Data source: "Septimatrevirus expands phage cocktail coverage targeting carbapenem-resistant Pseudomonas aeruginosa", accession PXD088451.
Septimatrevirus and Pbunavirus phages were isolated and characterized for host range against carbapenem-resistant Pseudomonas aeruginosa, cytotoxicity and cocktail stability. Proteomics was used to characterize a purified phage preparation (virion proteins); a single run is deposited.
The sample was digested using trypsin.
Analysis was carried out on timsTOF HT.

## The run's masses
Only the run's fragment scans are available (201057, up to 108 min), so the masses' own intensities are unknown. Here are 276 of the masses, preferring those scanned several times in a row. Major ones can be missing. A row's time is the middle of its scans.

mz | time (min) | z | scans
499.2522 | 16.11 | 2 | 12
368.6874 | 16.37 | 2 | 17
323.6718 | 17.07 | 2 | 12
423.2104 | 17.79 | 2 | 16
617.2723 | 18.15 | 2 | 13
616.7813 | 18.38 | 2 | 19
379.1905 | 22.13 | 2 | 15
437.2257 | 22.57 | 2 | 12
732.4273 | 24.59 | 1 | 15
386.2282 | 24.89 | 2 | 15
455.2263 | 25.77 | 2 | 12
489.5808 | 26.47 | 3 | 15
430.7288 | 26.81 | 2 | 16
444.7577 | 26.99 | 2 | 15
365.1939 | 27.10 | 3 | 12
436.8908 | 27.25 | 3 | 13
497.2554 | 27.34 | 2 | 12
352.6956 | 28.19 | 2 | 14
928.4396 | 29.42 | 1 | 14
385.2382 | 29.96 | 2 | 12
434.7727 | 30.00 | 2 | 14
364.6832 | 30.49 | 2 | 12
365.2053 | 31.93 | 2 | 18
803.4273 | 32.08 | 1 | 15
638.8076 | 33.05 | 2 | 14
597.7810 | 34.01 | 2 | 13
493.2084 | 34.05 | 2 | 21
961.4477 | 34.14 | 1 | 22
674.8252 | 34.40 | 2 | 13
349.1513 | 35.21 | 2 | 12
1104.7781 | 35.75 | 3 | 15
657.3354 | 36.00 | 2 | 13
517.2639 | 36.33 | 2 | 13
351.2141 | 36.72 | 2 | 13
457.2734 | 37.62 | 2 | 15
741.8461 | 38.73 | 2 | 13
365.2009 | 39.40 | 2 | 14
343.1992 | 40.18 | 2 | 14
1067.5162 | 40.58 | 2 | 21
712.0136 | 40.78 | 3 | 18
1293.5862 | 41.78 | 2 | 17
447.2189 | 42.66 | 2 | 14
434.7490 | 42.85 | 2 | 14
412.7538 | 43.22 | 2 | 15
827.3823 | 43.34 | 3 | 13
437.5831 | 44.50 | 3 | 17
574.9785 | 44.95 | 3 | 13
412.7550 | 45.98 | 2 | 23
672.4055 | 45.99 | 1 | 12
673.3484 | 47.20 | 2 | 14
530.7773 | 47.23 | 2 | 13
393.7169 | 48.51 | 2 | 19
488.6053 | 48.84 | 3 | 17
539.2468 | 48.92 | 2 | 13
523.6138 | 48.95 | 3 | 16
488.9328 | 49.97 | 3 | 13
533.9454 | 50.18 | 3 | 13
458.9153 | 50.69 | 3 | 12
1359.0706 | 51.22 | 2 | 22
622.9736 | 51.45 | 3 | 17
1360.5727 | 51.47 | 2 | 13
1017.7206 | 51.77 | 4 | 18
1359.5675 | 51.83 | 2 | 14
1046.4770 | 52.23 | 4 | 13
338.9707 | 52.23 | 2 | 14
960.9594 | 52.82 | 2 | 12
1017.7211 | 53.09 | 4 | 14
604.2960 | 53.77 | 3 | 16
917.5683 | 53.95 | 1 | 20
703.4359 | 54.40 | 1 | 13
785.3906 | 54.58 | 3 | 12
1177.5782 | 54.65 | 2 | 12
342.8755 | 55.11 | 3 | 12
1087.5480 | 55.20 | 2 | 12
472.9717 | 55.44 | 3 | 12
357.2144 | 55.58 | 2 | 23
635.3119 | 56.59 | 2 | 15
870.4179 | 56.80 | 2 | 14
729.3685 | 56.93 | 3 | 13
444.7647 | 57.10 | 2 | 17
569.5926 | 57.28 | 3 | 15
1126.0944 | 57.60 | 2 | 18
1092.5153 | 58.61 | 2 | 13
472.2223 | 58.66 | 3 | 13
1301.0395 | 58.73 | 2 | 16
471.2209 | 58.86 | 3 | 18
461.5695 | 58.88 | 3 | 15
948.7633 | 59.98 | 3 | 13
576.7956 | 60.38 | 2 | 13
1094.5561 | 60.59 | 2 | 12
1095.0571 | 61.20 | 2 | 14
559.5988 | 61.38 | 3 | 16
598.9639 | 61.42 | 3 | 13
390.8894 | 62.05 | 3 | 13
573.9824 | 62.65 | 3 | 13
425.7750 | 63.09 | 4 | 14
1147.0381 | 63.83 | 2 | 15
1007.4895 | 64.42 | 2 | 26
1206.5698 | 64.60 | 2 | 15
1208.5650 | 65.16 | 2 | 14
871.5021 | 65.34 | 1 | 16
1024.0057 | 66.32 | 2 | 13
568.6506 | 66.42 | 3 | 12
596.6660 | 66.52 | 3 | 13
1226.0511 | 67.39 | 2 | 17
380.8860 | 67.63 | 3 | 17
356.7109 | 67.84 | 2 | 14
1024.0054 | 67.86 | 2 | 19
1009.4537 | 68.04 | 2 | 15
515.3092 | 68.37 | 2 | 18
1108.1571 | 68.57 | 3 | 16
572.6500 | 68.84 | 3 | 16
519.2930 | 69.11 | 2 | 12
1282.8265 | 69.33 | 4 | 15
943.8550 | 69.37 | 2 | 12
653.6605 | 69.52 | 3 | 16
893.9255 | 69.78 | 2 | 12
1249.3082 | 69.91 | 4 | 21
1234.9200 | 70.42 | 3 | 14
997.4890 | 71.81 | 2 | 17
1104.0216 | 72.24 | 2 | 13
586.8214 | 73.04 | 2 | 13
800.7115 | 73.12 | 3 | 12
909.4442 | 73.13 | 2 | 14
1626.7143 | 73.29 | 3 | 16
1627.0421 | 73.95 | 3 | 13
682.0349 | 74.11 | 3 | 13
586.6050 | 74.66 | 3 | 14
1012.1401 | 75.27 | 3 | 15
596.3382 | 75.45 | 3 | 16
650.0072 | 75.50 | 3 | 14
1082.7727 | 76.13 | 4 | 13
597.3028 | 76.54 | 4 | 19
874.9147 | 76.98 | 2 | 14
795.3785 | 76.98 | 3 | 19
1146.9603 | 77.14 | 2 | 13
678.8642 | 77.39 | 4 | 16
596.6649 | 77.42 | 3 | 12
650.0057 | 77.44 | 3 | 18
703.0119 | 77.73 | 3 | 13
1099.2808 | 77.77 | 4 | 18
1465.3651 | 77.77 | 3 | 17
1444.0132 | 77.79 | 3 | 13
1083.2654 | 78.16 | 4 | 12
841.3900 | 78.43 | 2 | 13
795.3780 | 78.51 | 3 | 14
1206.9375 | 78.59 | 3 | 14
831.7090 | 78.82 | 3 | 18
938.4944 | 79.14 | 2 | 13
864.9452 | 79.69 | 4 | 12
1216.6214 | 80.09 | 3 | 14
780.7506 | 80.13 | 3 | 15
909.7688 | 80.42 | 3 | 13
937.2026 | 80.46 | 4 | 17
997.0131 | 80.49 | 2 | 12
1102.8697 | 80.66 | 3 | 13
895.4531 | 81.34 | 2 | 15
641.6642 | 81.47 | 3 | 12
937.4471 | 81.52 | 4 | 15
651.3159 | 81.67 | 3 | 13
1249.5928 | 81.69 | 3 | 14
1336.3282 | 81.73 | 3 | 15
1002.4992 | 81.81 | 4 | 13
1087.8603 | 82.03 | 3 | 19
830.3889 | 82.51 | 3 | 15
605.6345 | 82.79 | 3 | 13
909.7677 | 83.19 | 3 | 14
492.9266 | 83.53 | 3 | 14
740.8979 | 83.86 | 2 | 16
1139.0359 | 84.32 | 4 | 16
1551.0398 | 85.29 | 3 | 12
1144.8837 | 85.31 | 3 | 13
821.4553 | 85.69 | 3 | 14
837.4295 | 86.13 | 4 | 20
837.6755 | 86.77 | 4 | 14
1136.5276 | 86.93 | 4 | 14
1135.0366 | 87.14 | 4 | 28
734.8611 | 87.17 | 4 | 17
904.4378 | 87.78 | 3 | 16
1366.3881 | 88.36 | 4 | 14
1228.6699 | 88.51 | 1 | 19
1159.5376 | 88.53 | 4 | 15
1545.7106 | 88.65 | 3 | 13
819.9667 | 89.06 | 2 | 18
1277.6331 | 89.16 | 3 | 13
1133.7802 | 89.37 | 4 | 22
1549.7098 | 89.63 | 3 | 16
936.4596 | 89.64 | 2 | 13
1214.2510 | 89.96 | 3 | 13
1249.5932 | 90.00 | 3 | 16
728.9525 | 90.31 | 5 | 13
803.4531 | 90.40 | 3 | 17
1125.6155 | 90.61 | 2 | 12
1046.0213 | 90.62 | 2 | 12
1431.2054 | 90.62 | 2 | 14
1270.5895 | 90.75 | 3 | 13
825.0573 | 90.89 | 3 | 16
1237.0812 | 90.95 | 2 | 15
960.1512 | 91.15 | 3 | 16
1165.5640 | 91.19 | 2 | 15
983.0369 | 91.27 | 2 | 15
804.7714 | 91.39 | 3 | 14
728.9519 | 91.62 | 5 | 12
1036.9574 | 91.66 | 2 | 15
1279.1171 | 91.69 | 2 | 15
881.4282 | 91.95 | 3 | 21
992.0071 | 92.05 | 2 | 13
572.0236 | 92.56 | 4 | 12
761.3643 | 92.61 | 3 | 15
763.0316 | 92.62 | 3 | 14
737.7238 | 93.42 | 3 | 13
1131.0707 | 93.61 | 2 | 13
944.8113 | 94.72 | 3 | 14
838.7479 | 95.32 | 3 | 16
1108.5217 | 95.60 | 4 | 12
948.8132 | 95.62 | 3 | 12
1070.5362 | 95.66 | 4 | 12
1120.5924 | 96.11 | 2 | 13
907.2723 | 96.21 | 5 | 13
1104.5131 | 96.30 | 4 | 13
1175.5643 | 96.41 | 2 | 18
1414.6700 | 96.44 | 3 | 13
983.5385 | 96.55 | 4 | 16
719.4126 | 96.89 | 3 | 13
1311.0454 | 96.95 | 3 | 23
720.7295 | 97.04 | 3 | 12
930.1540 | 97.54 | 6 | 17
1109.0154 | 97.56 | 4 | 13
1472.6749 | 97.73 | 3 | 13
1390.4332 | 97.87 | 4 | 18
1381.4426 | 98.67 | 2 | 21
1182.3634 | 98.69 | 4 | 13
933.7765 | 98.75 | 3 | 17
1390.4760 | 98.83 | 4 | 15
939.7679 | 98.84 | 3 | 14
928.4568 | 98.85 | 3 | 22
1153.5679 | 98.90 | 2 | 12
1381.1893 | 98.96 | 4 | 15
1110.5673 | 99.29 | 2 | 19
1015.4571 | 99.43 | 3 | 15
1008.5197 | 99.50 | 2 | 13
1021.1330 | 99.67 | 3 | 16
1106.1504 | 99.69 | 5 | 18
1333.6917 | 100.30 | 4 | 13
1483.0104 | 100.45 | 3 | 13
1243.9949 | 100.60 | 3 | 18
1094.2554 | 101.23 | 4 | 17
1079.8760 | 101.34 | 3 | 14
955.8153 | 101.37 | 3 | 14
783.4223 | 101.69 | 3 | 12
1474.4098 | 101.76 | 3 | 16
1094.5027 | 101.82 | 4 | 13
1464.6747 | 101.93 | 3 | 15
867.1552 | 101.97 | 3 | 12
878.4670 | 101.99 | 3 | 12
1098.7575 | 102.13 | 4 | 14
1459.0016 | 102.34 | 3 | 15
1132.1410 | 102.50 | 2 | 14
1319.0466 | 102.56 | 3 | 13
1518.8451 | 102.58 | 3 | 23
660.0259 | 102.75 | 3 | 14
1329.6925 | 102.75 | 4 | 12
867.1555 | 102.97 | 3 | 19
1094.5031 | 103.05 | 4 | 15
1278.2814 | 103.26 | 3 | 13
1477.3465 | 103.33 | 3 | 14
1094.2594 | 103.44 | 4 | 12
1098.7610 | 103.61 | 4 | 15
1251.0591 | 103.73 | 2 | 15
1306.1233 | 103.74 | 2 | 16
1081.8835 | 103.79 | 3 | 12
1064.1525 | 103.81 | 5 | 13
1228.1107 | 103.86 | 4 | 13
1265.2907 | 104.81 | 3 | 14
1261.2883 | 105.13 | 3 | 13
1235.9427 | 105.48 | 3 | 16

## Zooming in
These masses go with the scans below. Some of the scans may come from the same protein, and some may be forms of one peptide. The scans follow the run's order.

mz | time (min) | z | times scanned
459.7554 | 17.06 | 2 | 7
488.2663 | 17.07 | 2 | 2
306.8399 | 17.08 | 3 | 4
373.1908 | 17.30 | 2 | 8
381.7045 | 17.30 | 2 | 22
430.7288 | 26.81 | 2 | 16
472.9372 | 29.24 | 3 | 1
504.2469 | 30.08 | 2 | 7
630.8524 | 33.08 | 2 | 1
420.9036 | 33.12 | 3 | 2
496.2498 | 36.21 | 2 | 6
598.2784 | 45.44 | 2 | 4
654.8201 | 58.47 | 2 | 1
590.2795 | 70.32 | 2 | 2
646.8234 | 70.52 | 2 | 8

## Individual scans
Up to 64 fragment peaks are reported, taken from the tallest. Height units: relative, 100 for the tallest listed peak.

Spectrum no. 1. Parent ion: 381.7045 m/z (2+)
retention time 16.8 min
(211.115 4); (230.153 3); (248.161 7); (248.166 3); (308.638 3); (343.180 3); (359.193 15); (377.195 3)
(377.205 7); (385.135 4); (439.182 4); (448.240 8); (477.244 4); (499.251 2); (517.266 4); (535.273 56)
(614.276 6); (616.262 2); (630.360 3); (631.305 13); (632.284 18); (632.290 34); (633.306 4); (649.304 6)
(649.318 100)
Rank 1: LNSAETK (confidence 99%)
Protein: Capsid and scaffold protein (A0A6M4B771, Pseudomonas phage Epa15)
Assigned peaks: 248.161 -> y2; 377.205 -> y3; 448.240 -> y4; 535.273 -> y5; 649.318 -> y6; 230.153 -> y2-H2O; 359.193 -> y3-H2O; 517.266 -> y5-H2O; 631.305 -> y6-H2O; 632.290 -> y6-NH3

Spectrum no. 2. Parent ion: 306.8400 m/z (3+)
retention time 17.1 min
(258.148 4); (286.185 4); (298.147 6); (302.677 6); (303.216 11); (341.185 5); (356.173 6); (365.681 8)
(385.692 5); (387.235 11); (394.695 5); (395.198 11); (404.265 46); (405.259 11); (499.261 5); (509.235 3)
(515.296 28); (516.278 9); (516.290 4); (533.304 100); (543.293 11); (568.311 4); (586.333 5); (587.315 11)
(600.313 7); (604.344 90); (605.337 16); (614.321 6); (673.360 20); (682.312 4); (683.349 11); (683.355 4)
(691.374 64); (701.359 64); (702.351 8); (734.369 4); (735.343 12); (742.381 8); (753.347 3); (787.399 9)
Against scan 1, the neutral mass is about 156.10 Da heavier. Shifted by that mass: scan 1's y2 to 404.265 (y3 here), y3 to 533.304 (y4 here), y4 to 604.344 (y5 here), y5 to 691.374 (y6 here).
Rank 1: LNSAETKR (confidence 99%)
Protein: Capsid and scaffold protein (A0A6M4B771, Pseudomonas phage Epa15)
Assigned peaks: 303.216 -> y2; 404.265 -> y3; 533.304 -> y4; 604.344 -> y5; 302.677 -> y5++; 691.374 -> y6; 286.185 -> y2-NH3; 387.235 -> y3-NH3; 515.296 -> y4-H2O; 516.278 -> y4-NH3; 258.148 -> y4-H2O++; 586.333 -> y5-H2O; 587.315 -> y5-NH3; 673.360 -> y6-H2O; 787.399 -> y7-H2O; 394.695 -> y7-NH3++

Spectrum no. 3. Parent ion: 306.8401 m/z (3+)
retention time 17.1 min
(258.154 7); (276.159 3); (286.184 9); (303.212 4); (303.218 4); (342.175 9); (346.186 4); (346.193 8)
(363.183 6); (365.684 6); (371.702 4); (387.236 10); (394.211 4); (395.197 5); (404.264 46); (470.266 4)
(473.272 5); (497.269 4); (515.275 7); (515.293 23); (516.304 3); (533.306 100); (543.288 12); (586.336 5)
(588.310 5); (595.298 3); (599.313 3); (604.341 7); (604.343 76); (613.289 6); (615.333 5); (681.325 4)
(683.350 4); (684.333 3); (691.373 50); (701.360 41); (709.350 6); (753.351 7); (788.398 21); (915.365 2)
The same precursor as scan 2 and at about the same time. Shared peaks include that scan's y2, y3, y4, y5 and y6.
Rank 1: LNSAETKR (confidence 99%)
Protein: Capsid and scaffold protein (A0A6M4B771, Pseudomonas phage Epa15)
Assigned peaks: 303.212 -> y2; 404.264 -> y3; 533.306 -> y4; 604.341 -> y5; 691.373 -> y6; 346.193 -> y6++; 286.184 -> y2-NH3; 387.236 -> y3-NH3; 515.293 -> y4-H2O; 258.154 -> y4-H2O++; 586.336 -> y5-H2O; 788.398 -> y7-NH3; 394.211 -> y7-H2O++

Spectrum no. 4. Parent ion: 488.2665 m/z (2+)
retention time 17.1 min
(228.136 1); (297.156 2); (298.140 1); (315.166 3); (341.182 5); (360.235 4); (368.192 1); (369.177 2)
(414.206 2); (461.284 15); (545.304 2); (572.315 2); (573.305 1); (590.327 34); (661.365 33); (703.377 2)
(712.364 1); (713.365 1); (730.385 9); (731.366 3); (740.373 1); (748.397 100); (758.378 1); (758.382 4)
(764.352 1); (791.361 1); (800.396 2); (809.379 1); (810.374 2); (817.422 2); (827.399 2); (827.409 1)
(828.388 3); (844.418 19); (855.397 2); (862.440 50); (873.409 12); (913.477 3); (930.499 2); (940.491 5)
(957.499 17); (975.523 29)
Compared with scan 3, the neutral mass is about 57.02 Da heavier. Moved by the same mass: scan 3's y2 to 360.235, y3 to 461.284, y4 to 590.327, y5 to 661.365, y6 to 748.397.
Rank 1: LNSAETK[Carbamidomethyl]R (confidence 75%)
Protein: Capsid and scaffold protein (A0A6M4B771, Pseudomonas phage Epa15), if the peptide is right
Assigned peaks: 360.235 -> y2; 461.284 -> y3; 590.327 -> y4; 661.365 -> y5; 748.397 -> y6; 862.440 -> y7; 228.136 -> b2; 315.166 -> b3; 572.315 -> y4-H2O; 573.305 -> y4-NH3; 730.385 -> y6-H2O; 731.366 -> y6-NH3; 297.156 -> b3-H2O; 298.140 -> b3-NH3; 368.192 -> b4-H2O; 369.177 -> b4-NH3; 975.523 -> precursor

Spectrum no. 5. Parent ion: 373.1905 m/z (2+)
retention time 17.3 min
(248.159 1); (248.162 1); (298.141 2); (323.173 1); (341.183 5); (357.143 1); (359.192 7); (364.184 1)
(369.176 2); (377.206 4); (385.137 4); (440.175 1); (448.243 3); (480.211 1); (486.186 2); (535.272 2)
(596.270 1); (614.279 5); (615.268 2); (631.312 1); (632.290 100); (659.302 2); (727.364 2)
Compared with scan 1, the neutral mass is about 17.03 Da lighter. Shared peaks include that scan's y2, y3, y4 and y5. Shifted by that mass: scan 1's y6 to 632.290.
Rank 1: LN[Ammonia-loss]SAETK (confidence 75%)
Protein: Capsid and scaffold protein (A0A6M4B771, Pseudomonas phage Epa15), if the peptide is right
Assigned peaks: 248.159 -> y2; 377.206 -> y3; 448.243 -> y4; 535.272 -> y5; 632.290 -> y6; 298.141 -> b3; 369.176 -> b4; 359.192 -> y3-H2O; 614.279 -> y6-H2O; 615.268 -> y6-NH3; 480.211 -> b5-H2O; 341.183 -> a4; 364.184 -> precursor-H2O++; 385.137 -> internal N[Ammonia-loss]SAE

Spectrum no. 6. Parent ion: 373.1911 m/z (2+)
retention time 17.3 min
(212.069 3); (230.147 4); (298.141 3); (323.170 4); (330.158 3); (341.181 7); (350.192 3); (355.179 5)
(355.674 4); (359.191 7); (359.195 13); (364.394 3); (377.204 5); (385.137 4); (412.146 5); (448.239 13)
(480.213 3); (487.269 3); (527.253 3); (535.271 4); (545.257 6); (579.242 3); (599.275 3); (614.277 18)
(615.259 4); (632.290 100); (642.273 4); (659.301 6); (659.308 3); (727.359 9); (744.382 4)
Compared with scan 1, the neutral mass is about 17.03 Da lighter. Recurring here: that scan's y3, y4 and y5. Shifted by that mass: scan 1's y6 to 632.290.
Rank 1: LN[Ammonia-loss]SAETK (confidence 75%)
Protein: Capsid and scaffold protein (A0A6M4B771, Pseudomonas phage Epa15), if the peptide is right
Assigned peaks: 377.204 -> y3; 448.239 -> y4; 535.271 -> y5; 632.290 -> y6; 298.141 -> b3; 599.275 -> b6; 230.147 -> y2-H2O; 359.191 -> y3-H2O; 614.277 -> y6-H2O; 615.259 -> y6-NH3; 480.213 -> b5-H2O; 385.137 -> internal N[Ammonia-loss]SAE

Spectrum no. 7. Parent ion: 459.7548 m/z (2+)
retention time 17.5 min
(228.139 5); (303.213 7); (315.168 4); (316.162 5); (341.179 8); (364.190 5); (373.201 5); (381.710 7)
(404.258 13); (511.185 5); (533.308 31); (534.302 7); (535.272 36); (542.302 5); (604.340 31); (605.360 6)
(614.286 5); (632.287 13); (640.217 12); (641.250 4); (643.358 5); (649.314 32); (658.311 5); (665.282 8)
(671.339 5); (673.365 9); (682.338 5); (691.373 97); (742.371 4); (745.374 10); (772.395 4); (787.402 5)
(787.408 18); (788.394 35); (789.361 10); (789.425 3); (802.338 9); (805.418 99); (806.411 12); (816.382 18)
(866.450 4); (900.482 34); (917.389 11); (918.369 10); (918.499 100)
Same neutral mass as scan 2, at another charge and at about the same time. Recurring here: that scan's y2, y3, y4, y5 and y6.
Rank 1: LNSAETKR (confidence 99%)
Protein: Capsid and scaffold protein (A0A6M4B771, Pseudomonas phage Epa15)
Assigned peaks: 303.213 -> y2; 404.258 -> y3; 533.308 -> y4; 604.340 -> y5; 691.373 -> y6; 805.418 -> y7; 228.139 -> b2; 315.168 -> b3; 673.365 -> y6-H2O; 787.408 -> y7-H2O; 788.394 -> y7-NH3; 364.190 -> b7-NH3++; 918.499 -> precursor

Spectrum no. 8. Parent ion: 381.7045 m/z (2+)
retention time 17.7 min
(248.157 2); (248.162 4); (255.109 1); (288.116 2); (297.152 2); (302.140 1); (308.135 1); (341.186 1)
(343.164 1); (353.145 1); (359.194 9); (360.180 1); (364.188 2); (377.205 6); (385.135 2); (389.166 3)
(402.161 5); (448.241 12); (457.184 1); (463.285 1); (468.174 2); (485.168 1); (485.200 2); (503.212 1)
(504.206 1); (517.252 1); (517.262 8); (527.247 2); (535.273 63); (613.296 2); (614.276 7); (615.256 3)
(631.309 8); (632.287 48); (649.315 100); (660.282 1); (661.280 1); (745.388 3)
The same precursor as scan 1. Shared peaks include scan 1's y2, y3, y4, y5 and y6.
Rank 1: LNSAETK (confidence 99%)
Protein: Capsid and scaffold protein (A0A6M4B771, Pseudomonas phage Epa15)
Assigned peaks: 248.162 -> y2; 377.205 -> y3; 448.241 -> y4; 535.273 -> y5; 649.315 -> y6; 359.194 -> y3-H2O; 360.180 -> y3-NH3; 517.262 -> y5-H2O; 631.309 -> y6-H2O; 632.287 -> y6-NH3; 297.152 -> b3-H2O; 389.166 -> internal SAET; 402.161 -> internal NSAE

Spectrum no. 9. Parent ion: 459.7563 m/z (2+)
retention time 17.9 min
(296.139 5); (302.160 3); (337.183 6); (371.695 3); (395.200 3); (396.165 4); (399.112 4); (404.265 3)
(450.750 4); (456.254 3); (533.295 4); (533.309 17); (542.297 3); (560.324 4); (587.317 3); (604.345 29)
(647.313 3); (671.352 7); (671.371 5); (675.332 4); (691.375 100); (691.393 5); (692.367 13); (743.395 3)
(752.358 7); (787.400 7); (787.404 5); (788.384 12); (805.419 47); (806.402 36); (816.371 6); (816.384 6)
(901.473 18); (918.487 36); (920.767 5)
The same neutral mass as scan 2, at another charge. The peaks in common include that scan's y3, y4, y5 and y6.
Rank 1: LNSAETKR (confidence 99%)
Protein: Capsid and scaffold protein (A0A6M4B771, Pseudomonas phage Epa15)
Assigned peaks: 404.265 -> y3; 533.309 -> y4; 604.345 -> y5; 691.375 -> y6; 805.419 -> y7; 587.317 -> y5-NH3; 337.183 -> y6-H2O++; 787.404 -> y7-H2O; 788.384 -> y7-NH3; 450.750 -> precursor-H2O++

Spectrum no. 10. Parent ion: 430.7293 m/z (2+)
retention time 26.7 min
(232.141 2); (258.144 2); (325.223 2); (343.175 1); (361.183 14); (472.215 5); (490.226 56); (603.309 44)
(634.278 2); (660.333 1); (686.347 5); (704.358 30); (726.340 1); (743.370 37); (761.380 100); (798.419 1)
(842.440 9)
Rank 1: VGTLEEGR (confidence 99%)
Protein: Capsid and scaffold protein (A0A6M4B771, Pseudomonas phage Epa15)
Assigned peaks: 232.141 -> y2; 361.183 -> y3; 490.226 -> y4; 603.309 -> y5; 704.358 -> y6; 761.380 -> y7; 258.144 -> b3; 343.175 -> y3-H2O; 472.215 -> y4-H2O; 743.370 -> y7-H2O

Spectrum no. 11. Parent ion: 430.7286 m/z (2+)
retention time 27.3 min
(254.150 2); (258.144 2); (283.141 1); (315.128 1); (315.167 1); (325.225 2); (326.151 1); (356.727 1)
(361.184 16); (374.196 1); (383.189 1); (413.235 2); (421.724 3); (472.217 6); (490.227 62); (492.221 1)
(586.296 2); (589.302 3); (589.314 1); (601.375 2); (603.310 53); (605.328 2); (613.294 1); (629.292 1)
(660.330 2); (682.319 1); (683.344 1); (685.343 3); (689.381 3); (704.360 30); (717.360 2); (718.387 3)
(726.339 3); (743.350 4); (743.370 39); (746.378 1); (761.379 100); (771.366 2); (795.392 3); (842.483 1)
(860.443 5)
Same precursor as scan 10. Recurring here: scan 10's b3, y3, y4, y5, y6 and y7.
Rank 1: VGTLEEGR (confidence 99%)
Protein: Capsid and scaffold protein (A0A6M4B771, Pseudomonas phage Epa15)
Assigned peaks: 361.184 -> y3; 490.227 -> y4; 603.310 -> y5; 704.360 -> y6; 761.379 -> y7; 258.144 -> b3; 472.217 -> y4-H2O; 743.370 -> y7-H2O; 421.724 -> precursor-H2O++; 860.443 -> precursor

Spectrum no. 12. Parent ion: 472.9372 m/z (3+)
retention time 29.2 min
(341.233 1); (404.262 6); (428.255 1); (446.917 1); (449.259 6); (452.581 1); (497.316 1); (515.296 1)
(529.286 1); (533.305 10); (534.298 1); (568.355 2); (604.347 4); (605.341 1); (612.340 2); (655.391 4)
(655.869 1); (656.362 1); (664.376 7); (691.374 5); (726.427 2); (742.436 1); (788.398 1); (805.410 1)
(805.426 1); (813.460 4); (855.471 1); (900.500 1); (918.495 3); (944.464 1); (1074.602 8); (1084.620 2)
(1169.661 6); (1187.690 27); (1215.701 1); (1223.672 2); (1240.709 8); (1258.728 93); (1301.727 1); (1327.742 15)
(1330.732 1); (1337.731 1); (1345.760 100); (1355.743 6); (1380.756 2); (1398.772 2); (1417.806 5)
Relative to scan 3, the neutral mass is about 498.29 Da heavier. Recurring here: scan 3's y3, y4, y5 and y6.
Rank 1: ASAIRLNSAETKR (confidence 99%)
Protein: Capsid and scaffold protein (A0A6M4B771, Pseudomonas phage Epa15)
Assigned peaks: 404.262 -> y3; 533.305 -> y4; 604.347 -> y5; 691.374 -> y6; 805.410 -> y7; 918.495 -> y8; 1074.602 -> y9; 1187.690 -> y10; 1258.728 -> y11; 1345.760 -> y12; 449.259 -> y12+++; 726.427 -> b7; 813.460 -> b8; 515.296 -> y4-H2O; 788.398 -> y7-NH3; 900.500 -> y8-H2O; 529.286 -> y9-NH3++; 1240.709 -> y11-H2O; 1327.742 -> y12-H2O; 664.376 -> y12-H2O++; 341.233 -> internal AIR; 497.316 -> internal IRLN

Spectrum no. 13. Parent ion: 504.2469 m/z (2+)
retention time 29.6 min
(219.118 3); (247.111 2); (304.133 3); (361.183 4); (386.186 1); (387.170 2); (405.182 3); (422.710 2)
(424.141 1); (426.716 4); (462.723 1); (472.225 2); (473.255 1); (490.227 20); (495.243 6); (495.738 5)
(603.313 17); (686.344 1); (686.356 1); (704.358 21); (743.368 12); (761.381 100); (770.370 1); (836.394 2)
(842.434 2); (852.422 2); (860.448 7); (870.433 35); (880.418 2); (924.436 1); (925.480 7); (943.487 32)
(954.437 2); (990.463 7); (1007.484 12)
Compared with scan 10, the neutral mass is about 147.04 Da heavier. Recurring here: scan 10's y3, y4, y5, y6 and y7. Shifted by that mass: scan 10's b3 to 405.182 (b4 here).
Rank 1: M[Oxidation]VGTLEEGR (confidence 99%)
Protein: Capsid and scaffold protein (A0A6M4B771, Pseudomonas phage Epa15)
Assigned peaks: 361.183 -> y3; 490.227 -> y4; 603.313 -> y5; 704.358 -> y6; 761.381 -> y7; 860.448 -> y8; 247.111 -> b2; 304.133 -> b3; 405.182 -> b4; 686.344 -> y6-H2O; 743.368 -> y7-H2O; 842.434 -> y8-H2O; 387.170 -> b4-H2O; 219.118 -> a2; 495.243 -> precursor-H2O++; 495.738 -> precursor-NH3++; 1007.484 -> precursor

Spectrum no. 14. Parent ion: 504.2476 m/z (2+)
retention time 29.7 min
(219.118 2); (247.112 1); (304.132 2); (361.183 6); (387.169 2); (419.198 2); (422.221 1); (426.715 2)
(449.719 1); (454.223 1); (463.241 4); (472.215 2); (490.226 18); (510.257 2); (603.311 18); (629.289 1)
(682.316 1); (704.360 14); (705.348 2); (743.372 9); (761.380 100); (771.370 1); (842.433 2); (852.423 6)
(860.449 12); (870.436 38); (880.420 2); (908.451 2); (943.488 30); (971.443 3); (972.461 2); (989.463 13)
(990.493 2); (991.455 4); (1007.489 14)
Same precursor as scan 13 and at about the same time. Shared peaks include scan 13's b2, b3, y3, y4, y5, y6, y7 and y8.
Rank 1: M[Oxidation]VGTLEEGR (confidence 99%)
Protein: Capsid and scaffold protein (A0A6M4B771, Pseudomonas phage Epa15)
Assigned peaks: 361.183 -> y3; 490.226 -> y4; 603.311 -> y5; 704.360 -> y6; 761.380 -> y7; 860.449 -> y8; 247.112 -> b2; 304.132 -> b3; 472.215 -> y4-H2O; 743.372 -> y7-H2O; 842.433 -> y8-H2O; 387.169 -> b4-H2O; 219.118 -> a2; 1007.489 -> precursor

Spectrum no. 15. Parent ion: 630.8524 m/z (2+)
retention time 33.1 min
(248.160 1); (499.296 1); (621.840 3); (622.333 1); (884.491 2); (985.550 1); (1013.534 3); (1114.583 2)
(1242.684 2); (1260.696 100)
Rank 1: ASAIRLNSAETK (confidence 90%)
Protein: Capsid and scaffold protein (A0A6M4B771, Pseudomonas phage Epa15)
Assigned peaks: 248.160 -> y2; 499.296 -> b5; 884.491 -> b9; 1013.534 -> b10; 1114.583 -> b11; 621.840 -> precursor-H2O++; 622.333 -> precursor-NH3++

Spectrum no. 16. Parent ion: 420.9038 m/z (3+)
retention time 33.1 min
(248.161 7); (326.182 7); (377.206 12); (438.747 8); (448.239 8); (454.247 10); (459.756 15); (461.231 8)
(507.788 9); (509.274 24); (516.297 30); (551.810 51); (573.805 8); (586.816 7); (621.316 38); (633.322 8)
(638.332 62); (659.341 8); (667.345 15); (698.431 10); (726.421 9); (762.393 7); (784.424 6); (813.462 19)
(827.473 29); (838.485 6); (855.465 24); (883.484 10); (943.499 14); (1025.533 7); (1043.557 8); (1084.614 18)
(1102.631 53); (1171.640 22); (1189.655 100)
Compared with scan 12, the neutral mass is about 156.10 Da lighter. Recurring here: scan 12's b7 and b8. Moved by the same mass: that scan's y3 to 248.161 (y2 here), y4 to 377.206 (y3 here), y5 to 448.239 (y4 here), y8 to 762.393 (y7 here), y11 to 1102.631 (y10 here).
Rank 1: ASAIRLNSAETK (confidence 99%)
Protein: Capsid and scaffold protein (A0A6M4B771, Pseudomonas phage Epa15)
Assigned peaks: 248.161 -> y2; 377.206 -> y3; 448.239 -> y4; 762.393 -> y7; 459.756 -> y8++; 516.297 -> y9++; 1102.631 -> y10; 551.810 -> y10++; 1189.655 -> y11; 726.421 -> b7; 813.462 -> b8; 507.788 -> y9-NH3++; 1084.614 -> y10-H2O; 1171.640 -> y11-H2O; 586.816 -> y11-NH3++; 698.431 -> a7

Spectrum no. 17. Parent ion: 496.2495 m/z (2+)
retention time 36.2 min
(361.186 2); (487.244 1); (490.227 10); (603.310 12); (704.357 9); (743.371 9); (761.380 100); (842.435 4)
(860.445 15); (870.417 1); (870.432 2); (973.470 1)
Against scan 13, this peptide measures about 15.99 Da lighter. The peaks in common include that scan's y3, y4, y5, y6, y7 and y8.
Rank 1: MVGTLEEGR (confidence 99%)
Protein: Capsid and scaffold protein (A0A6M4B771, Pseudomonas phage Epa15)
Assigned peaks: 361.186 -> y3; 490.227 -> y4; 603.310 -> y5; 704.357 -> y6; 761.380 -> y7; 860.445 -> y8; 743.371 -> y7-H2O; 842.435 -> y8-H2O; 487.244 -> precursor-H2O++

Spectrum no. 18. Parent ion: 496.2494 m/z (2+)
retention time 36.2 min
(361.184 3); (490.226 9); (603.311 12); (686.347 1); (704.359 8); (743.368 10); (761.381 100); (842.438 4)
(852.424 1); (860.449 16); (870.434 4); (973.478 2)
The same precursor as scan 17 and at about the same time. Recurring here: scan 17's y3, y4, y5, y6, y7 and y8.
Rank 1: MVGTLEEGR (confidence 99%)
Protein: Capsid and scaffold protein (A0A6M4B771, Pseudomonas phage Epa15)
Assigned peaks: 361.184 -> y3; 490.226 -> y4; 603.311 -> y5; 704.359 -> y6; 761.381 -> y7; 860.449 -> y8; 686.347 -> y6-H2O; 743.368 -> y7-H2O; 842.438 -> y8-H2O

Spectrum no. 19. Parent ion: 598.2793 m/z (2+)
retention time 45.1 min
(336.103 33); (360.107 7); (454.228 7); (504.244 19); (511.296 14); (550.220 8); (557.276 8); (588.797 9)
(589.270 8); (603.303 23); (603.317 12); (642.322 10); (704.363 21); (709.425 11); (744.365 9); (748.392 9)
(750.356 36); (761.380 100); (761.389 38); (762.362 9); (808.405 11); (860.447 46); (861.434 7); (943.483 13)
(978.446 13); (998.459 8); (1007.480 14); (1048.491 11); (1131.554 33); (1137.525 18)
Against scan 14, the neutral mass is about 188.06 Da heavier. Shared peaks include scan 14's y5, y6, y7 and y8.
Rank 1: GMM[Oxidation]VGTLEEGR (confidence 99%)
Protein: Capsid and scaffold protein (A0A6M4B771, Pseudomonas phage Epa15)
Assigned peaks: 603.303 -> y5; 704.363 -> y6; 761.380 -> y7; 860.447 -> y8; 1007.480 -> y9; 504.244 -> y9++; 336.103 -> b3; 744.365 -> y7-NH3; 943.483 -> y9-CH4SO; 589.270 -> precursor-H2O++

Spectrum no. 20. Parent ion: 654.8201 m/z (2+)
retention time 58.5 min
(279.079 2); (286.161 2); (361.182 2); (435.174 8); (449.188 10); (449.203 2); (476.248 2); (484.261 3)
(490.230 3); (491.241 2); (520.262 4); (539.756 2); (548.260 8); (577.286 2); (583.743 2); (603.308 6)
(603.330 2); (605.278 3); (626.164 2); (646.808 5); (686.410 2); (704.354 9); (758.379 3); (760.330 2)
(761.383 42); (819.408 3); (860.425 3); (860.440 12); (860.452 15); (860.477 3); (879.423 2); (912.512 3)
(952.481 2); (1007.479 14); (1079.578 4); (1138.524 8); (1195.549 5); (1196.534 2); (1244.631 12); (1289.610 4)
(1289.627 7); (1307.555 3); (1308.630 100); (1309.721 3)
Relative to scan 19, this peptide measures about 113.08 Da heavier. The peaks in common include scan 19's y5, y6, y7, y8 and y9. Moved by the same mass: scan 19's b3 to 449.188 (b4 here).
Rank 1: LGMM[Oxidation]VGTLEEGR (confidence 98%)
Protein: Capsid and scaffold protein (A0A6M4B771, Pseudomonas phage Epa15)
Assigned peaks: 361.182 -> y3; 490.230 -> y4; 603.308 -> y5; 704.354 -> y6; 761.383 -> y7; 860.452 -> y8; 1007.479 -> y9; 1138.524 -> y10; 1195.549 -> y11; 449.188 -> b4; 548.260 -> b5; 605.278 -> b6; 819.408 -> b8; 484.261 -> b5-CH4SO; 520.262 -> a5; 577.286 -> a6; 1308.630 -> precursor; 435.174 -> internal GMM[Oxidation]V

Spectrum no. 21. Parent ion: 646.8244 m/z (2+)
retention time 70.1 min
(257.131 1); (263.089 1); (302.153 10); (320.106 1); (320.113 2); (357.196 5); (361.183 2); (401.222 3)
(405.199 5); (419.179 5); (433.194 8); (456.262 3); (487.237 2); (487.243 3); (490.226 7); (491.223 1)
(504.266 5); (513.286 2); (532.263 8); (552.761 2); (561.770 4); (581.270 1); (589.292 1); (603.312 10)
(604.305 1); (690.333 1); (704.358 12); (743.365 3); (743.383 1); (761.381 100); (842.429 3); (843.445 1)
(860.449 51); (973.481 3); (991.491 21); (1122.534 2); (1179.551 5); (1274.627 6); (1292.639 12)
Compared with scan 20, the neutral mass is about 15.99 Da lighter. Recurring here: that scan's y3, y4, y5, y6, y7 and y8. Shifted by that mass: scan 20's b4 to 433.194, b5 to 532.263, y9 to 991.491, y10 to 1122.534, y11 to 1179.551.
Rank 1: LGMMVGTLEEGR (confidence 99%)
Protein: Capsid and scaffold protein (A0A6M4B771, Pseudomonas phage Epa15)
Assigned peaks: 361.183 -> y3; 490.226 -> y4; 603.312 -> y5; 704.358 -> y6; 761.381 -> y7; 860.449 -> y8; 991.491 -> y9; 1122.534 -> y10; 561.770 -> y10++; 1179.551 -> y11; 302.153 -> b3; 433.194 -> b4; 532.263 -> b5; 690.333 -> b7; 743.365 -> y7-H2O; 973.481 -> y9-H2O; 487.243 -> y9-H2O++; 552.761 -> y10-H2O++; 581.270 -> y11-H2O++; 405.199 -> a4; 504.266 -> a5; 1292.639 -> precursor; 263.089 -> internal MM; 320.113 -> internal GMM; 419.179 -> internal GMMV

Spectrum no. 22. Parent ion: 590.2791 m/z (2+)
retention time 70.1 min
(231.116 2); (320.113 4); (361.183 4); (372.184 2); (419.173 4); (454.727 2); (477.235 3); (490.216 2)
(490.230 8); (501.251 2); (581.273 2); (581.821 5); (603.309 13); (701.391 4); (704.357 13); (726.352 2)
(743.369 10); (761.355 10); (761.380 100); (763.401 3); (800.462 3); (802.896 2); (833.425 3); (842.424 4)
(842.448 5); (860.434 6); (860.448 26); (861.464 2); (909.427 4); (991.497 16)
Compared with scan 19, this peptide measures about 16.00 Da lighter. Shared peaks include that scan's y5, y6, y7 and y8. Shifted by that mass: scan 19's y9 to 991.497.
Rank 1: GMMVGTLEEGR (confidence 99%)
Protein: Capsid and scaffold protein (A0A6M4B771, Pseudomonas phage Epa15)
Assigned peaks: 361.183 -> y3; 490.230 -> y4; 603.309 -> y5; 704.357 -> y6; 761.380 -> y7; 860.448 -> y8; 991.497 -> y9; 320.113 -> b3; 419.173 -> b4; 743.369 -> y7-H2O; 372.184 -> y7-H2O++; 842.448 -> y8-H2O; 581.273 -> precursor-H2O++; 231.116 -> internal MV

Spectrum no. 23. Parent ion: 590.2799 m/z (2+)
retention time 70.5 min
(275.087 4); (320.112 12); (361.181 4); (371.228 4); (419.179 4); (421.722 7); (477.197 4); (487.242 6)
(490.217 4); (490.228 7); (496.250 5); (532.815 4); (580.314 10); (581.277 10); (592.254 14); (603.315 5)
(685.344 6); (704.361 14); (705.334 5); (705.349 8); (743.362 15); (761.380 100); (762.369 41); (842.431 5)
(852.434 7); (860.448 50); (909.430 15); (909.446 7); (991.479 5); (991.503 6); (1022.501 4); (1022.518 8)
The same precursor as scan 22 and at about the same time. Recurring here: scan 22's b4, y3, y4, y5, y6, y7, y8 and y9.
Rank 1: GMMVGTLEEGR (confidence 99%)
Protein: Capsid and scaffold protein (A0A6M4B771, Pseudomonas phage Epa15)
Assigned peaks: 361.181 -> y3; 490.228 -> y4; 603.315 -> y5; 704.361 -> y6; 761.380 -> y7; 860.448 -> y8; 991.479 -> y9; 496.250 -> y9++; 320.112 -> b3; 419.179 -> b4; 743.362 -> y7-H2O; 842.431 -> y8-H2O; 421.722 -> y8-H2O++; 487.242 -> y9-H2O++; 581.277 -> precursor-H2O++; 371.228 -> internal VGTL

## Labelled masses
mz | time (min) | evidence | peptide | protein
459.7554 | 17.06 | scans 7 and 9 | LNSAETKR | Capsid and scaffold protein (A0A6M4B771)
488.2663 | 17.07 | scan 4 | LNSAETK[Carbamidomethyl]R (uncertain) | Capsid and scaffold protein (A0A6M4B771), if the peptide is right
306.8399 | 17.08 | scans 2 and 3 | LNSAETKR | Capsid and scaffold protein (A0A6M4B771)
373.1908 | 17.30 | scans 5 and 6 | LN[Ammonia-loss]SAETK (uncertain) | Capsid and scaffold protein (A0A6M4B771), if the peptide is right
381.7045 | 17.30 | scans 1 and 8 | LNSAETK | Capsid and scaffold protein (A0A6M4B771)
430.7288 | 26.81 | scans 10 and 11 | VGTLEEGR | Capsid and scaffold protein (A0A6M4B771)
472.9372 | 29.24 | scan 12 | ASAIRLNSAETKR | Capsid and scaffold protein (A0A6M4B771)
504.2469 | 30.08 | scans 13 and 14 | M[Oxidation]VGTLEEGR | Capsid and scaffold protein (A0A6M4B771)
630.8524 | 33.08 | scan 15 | ASAIRLNSAETK | Capsid and scaffold protein (A0A6M4B771)
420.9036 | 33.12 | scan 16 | ASAIRLNSAETK | Capsid and scaffold protein (A0A6M4B771)
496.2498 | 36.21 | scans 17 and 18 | MVGTLEEGR | Capsid and scaffold protein (A0A6M4B771)
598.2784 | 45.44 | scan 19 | GMM[Oxidation]VGTLEEGR | Capsid and scaffold protein (A0A6M4B771)
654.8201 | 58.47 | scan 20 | LGMM[Oxidation]VGTLEEGR | Capsid and scaffold protein (A0A6M4B771)
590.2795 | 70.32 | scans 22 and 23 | GMMVGTLEEGR | Capsid and scaffold protein (A0A6M4B771)
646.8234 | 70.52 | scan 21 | LGMMVGTLEEGR | Capsid and scaffold protein (A0A6M4B771)

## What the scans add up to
- Scans 1, 2, 3, 7, 8, 9, 10, 11, 12, 13, 14, 15, 16, 17, 18, 19, 20, 21, 22 and 23: 8 peptides of Capsid and scaffold protein (A0A6M4B771, Pseudomonas phage Epa15). These scans cover residues 156-180 of its 382 residues. Scans 4, 5 and 6 may belong here too.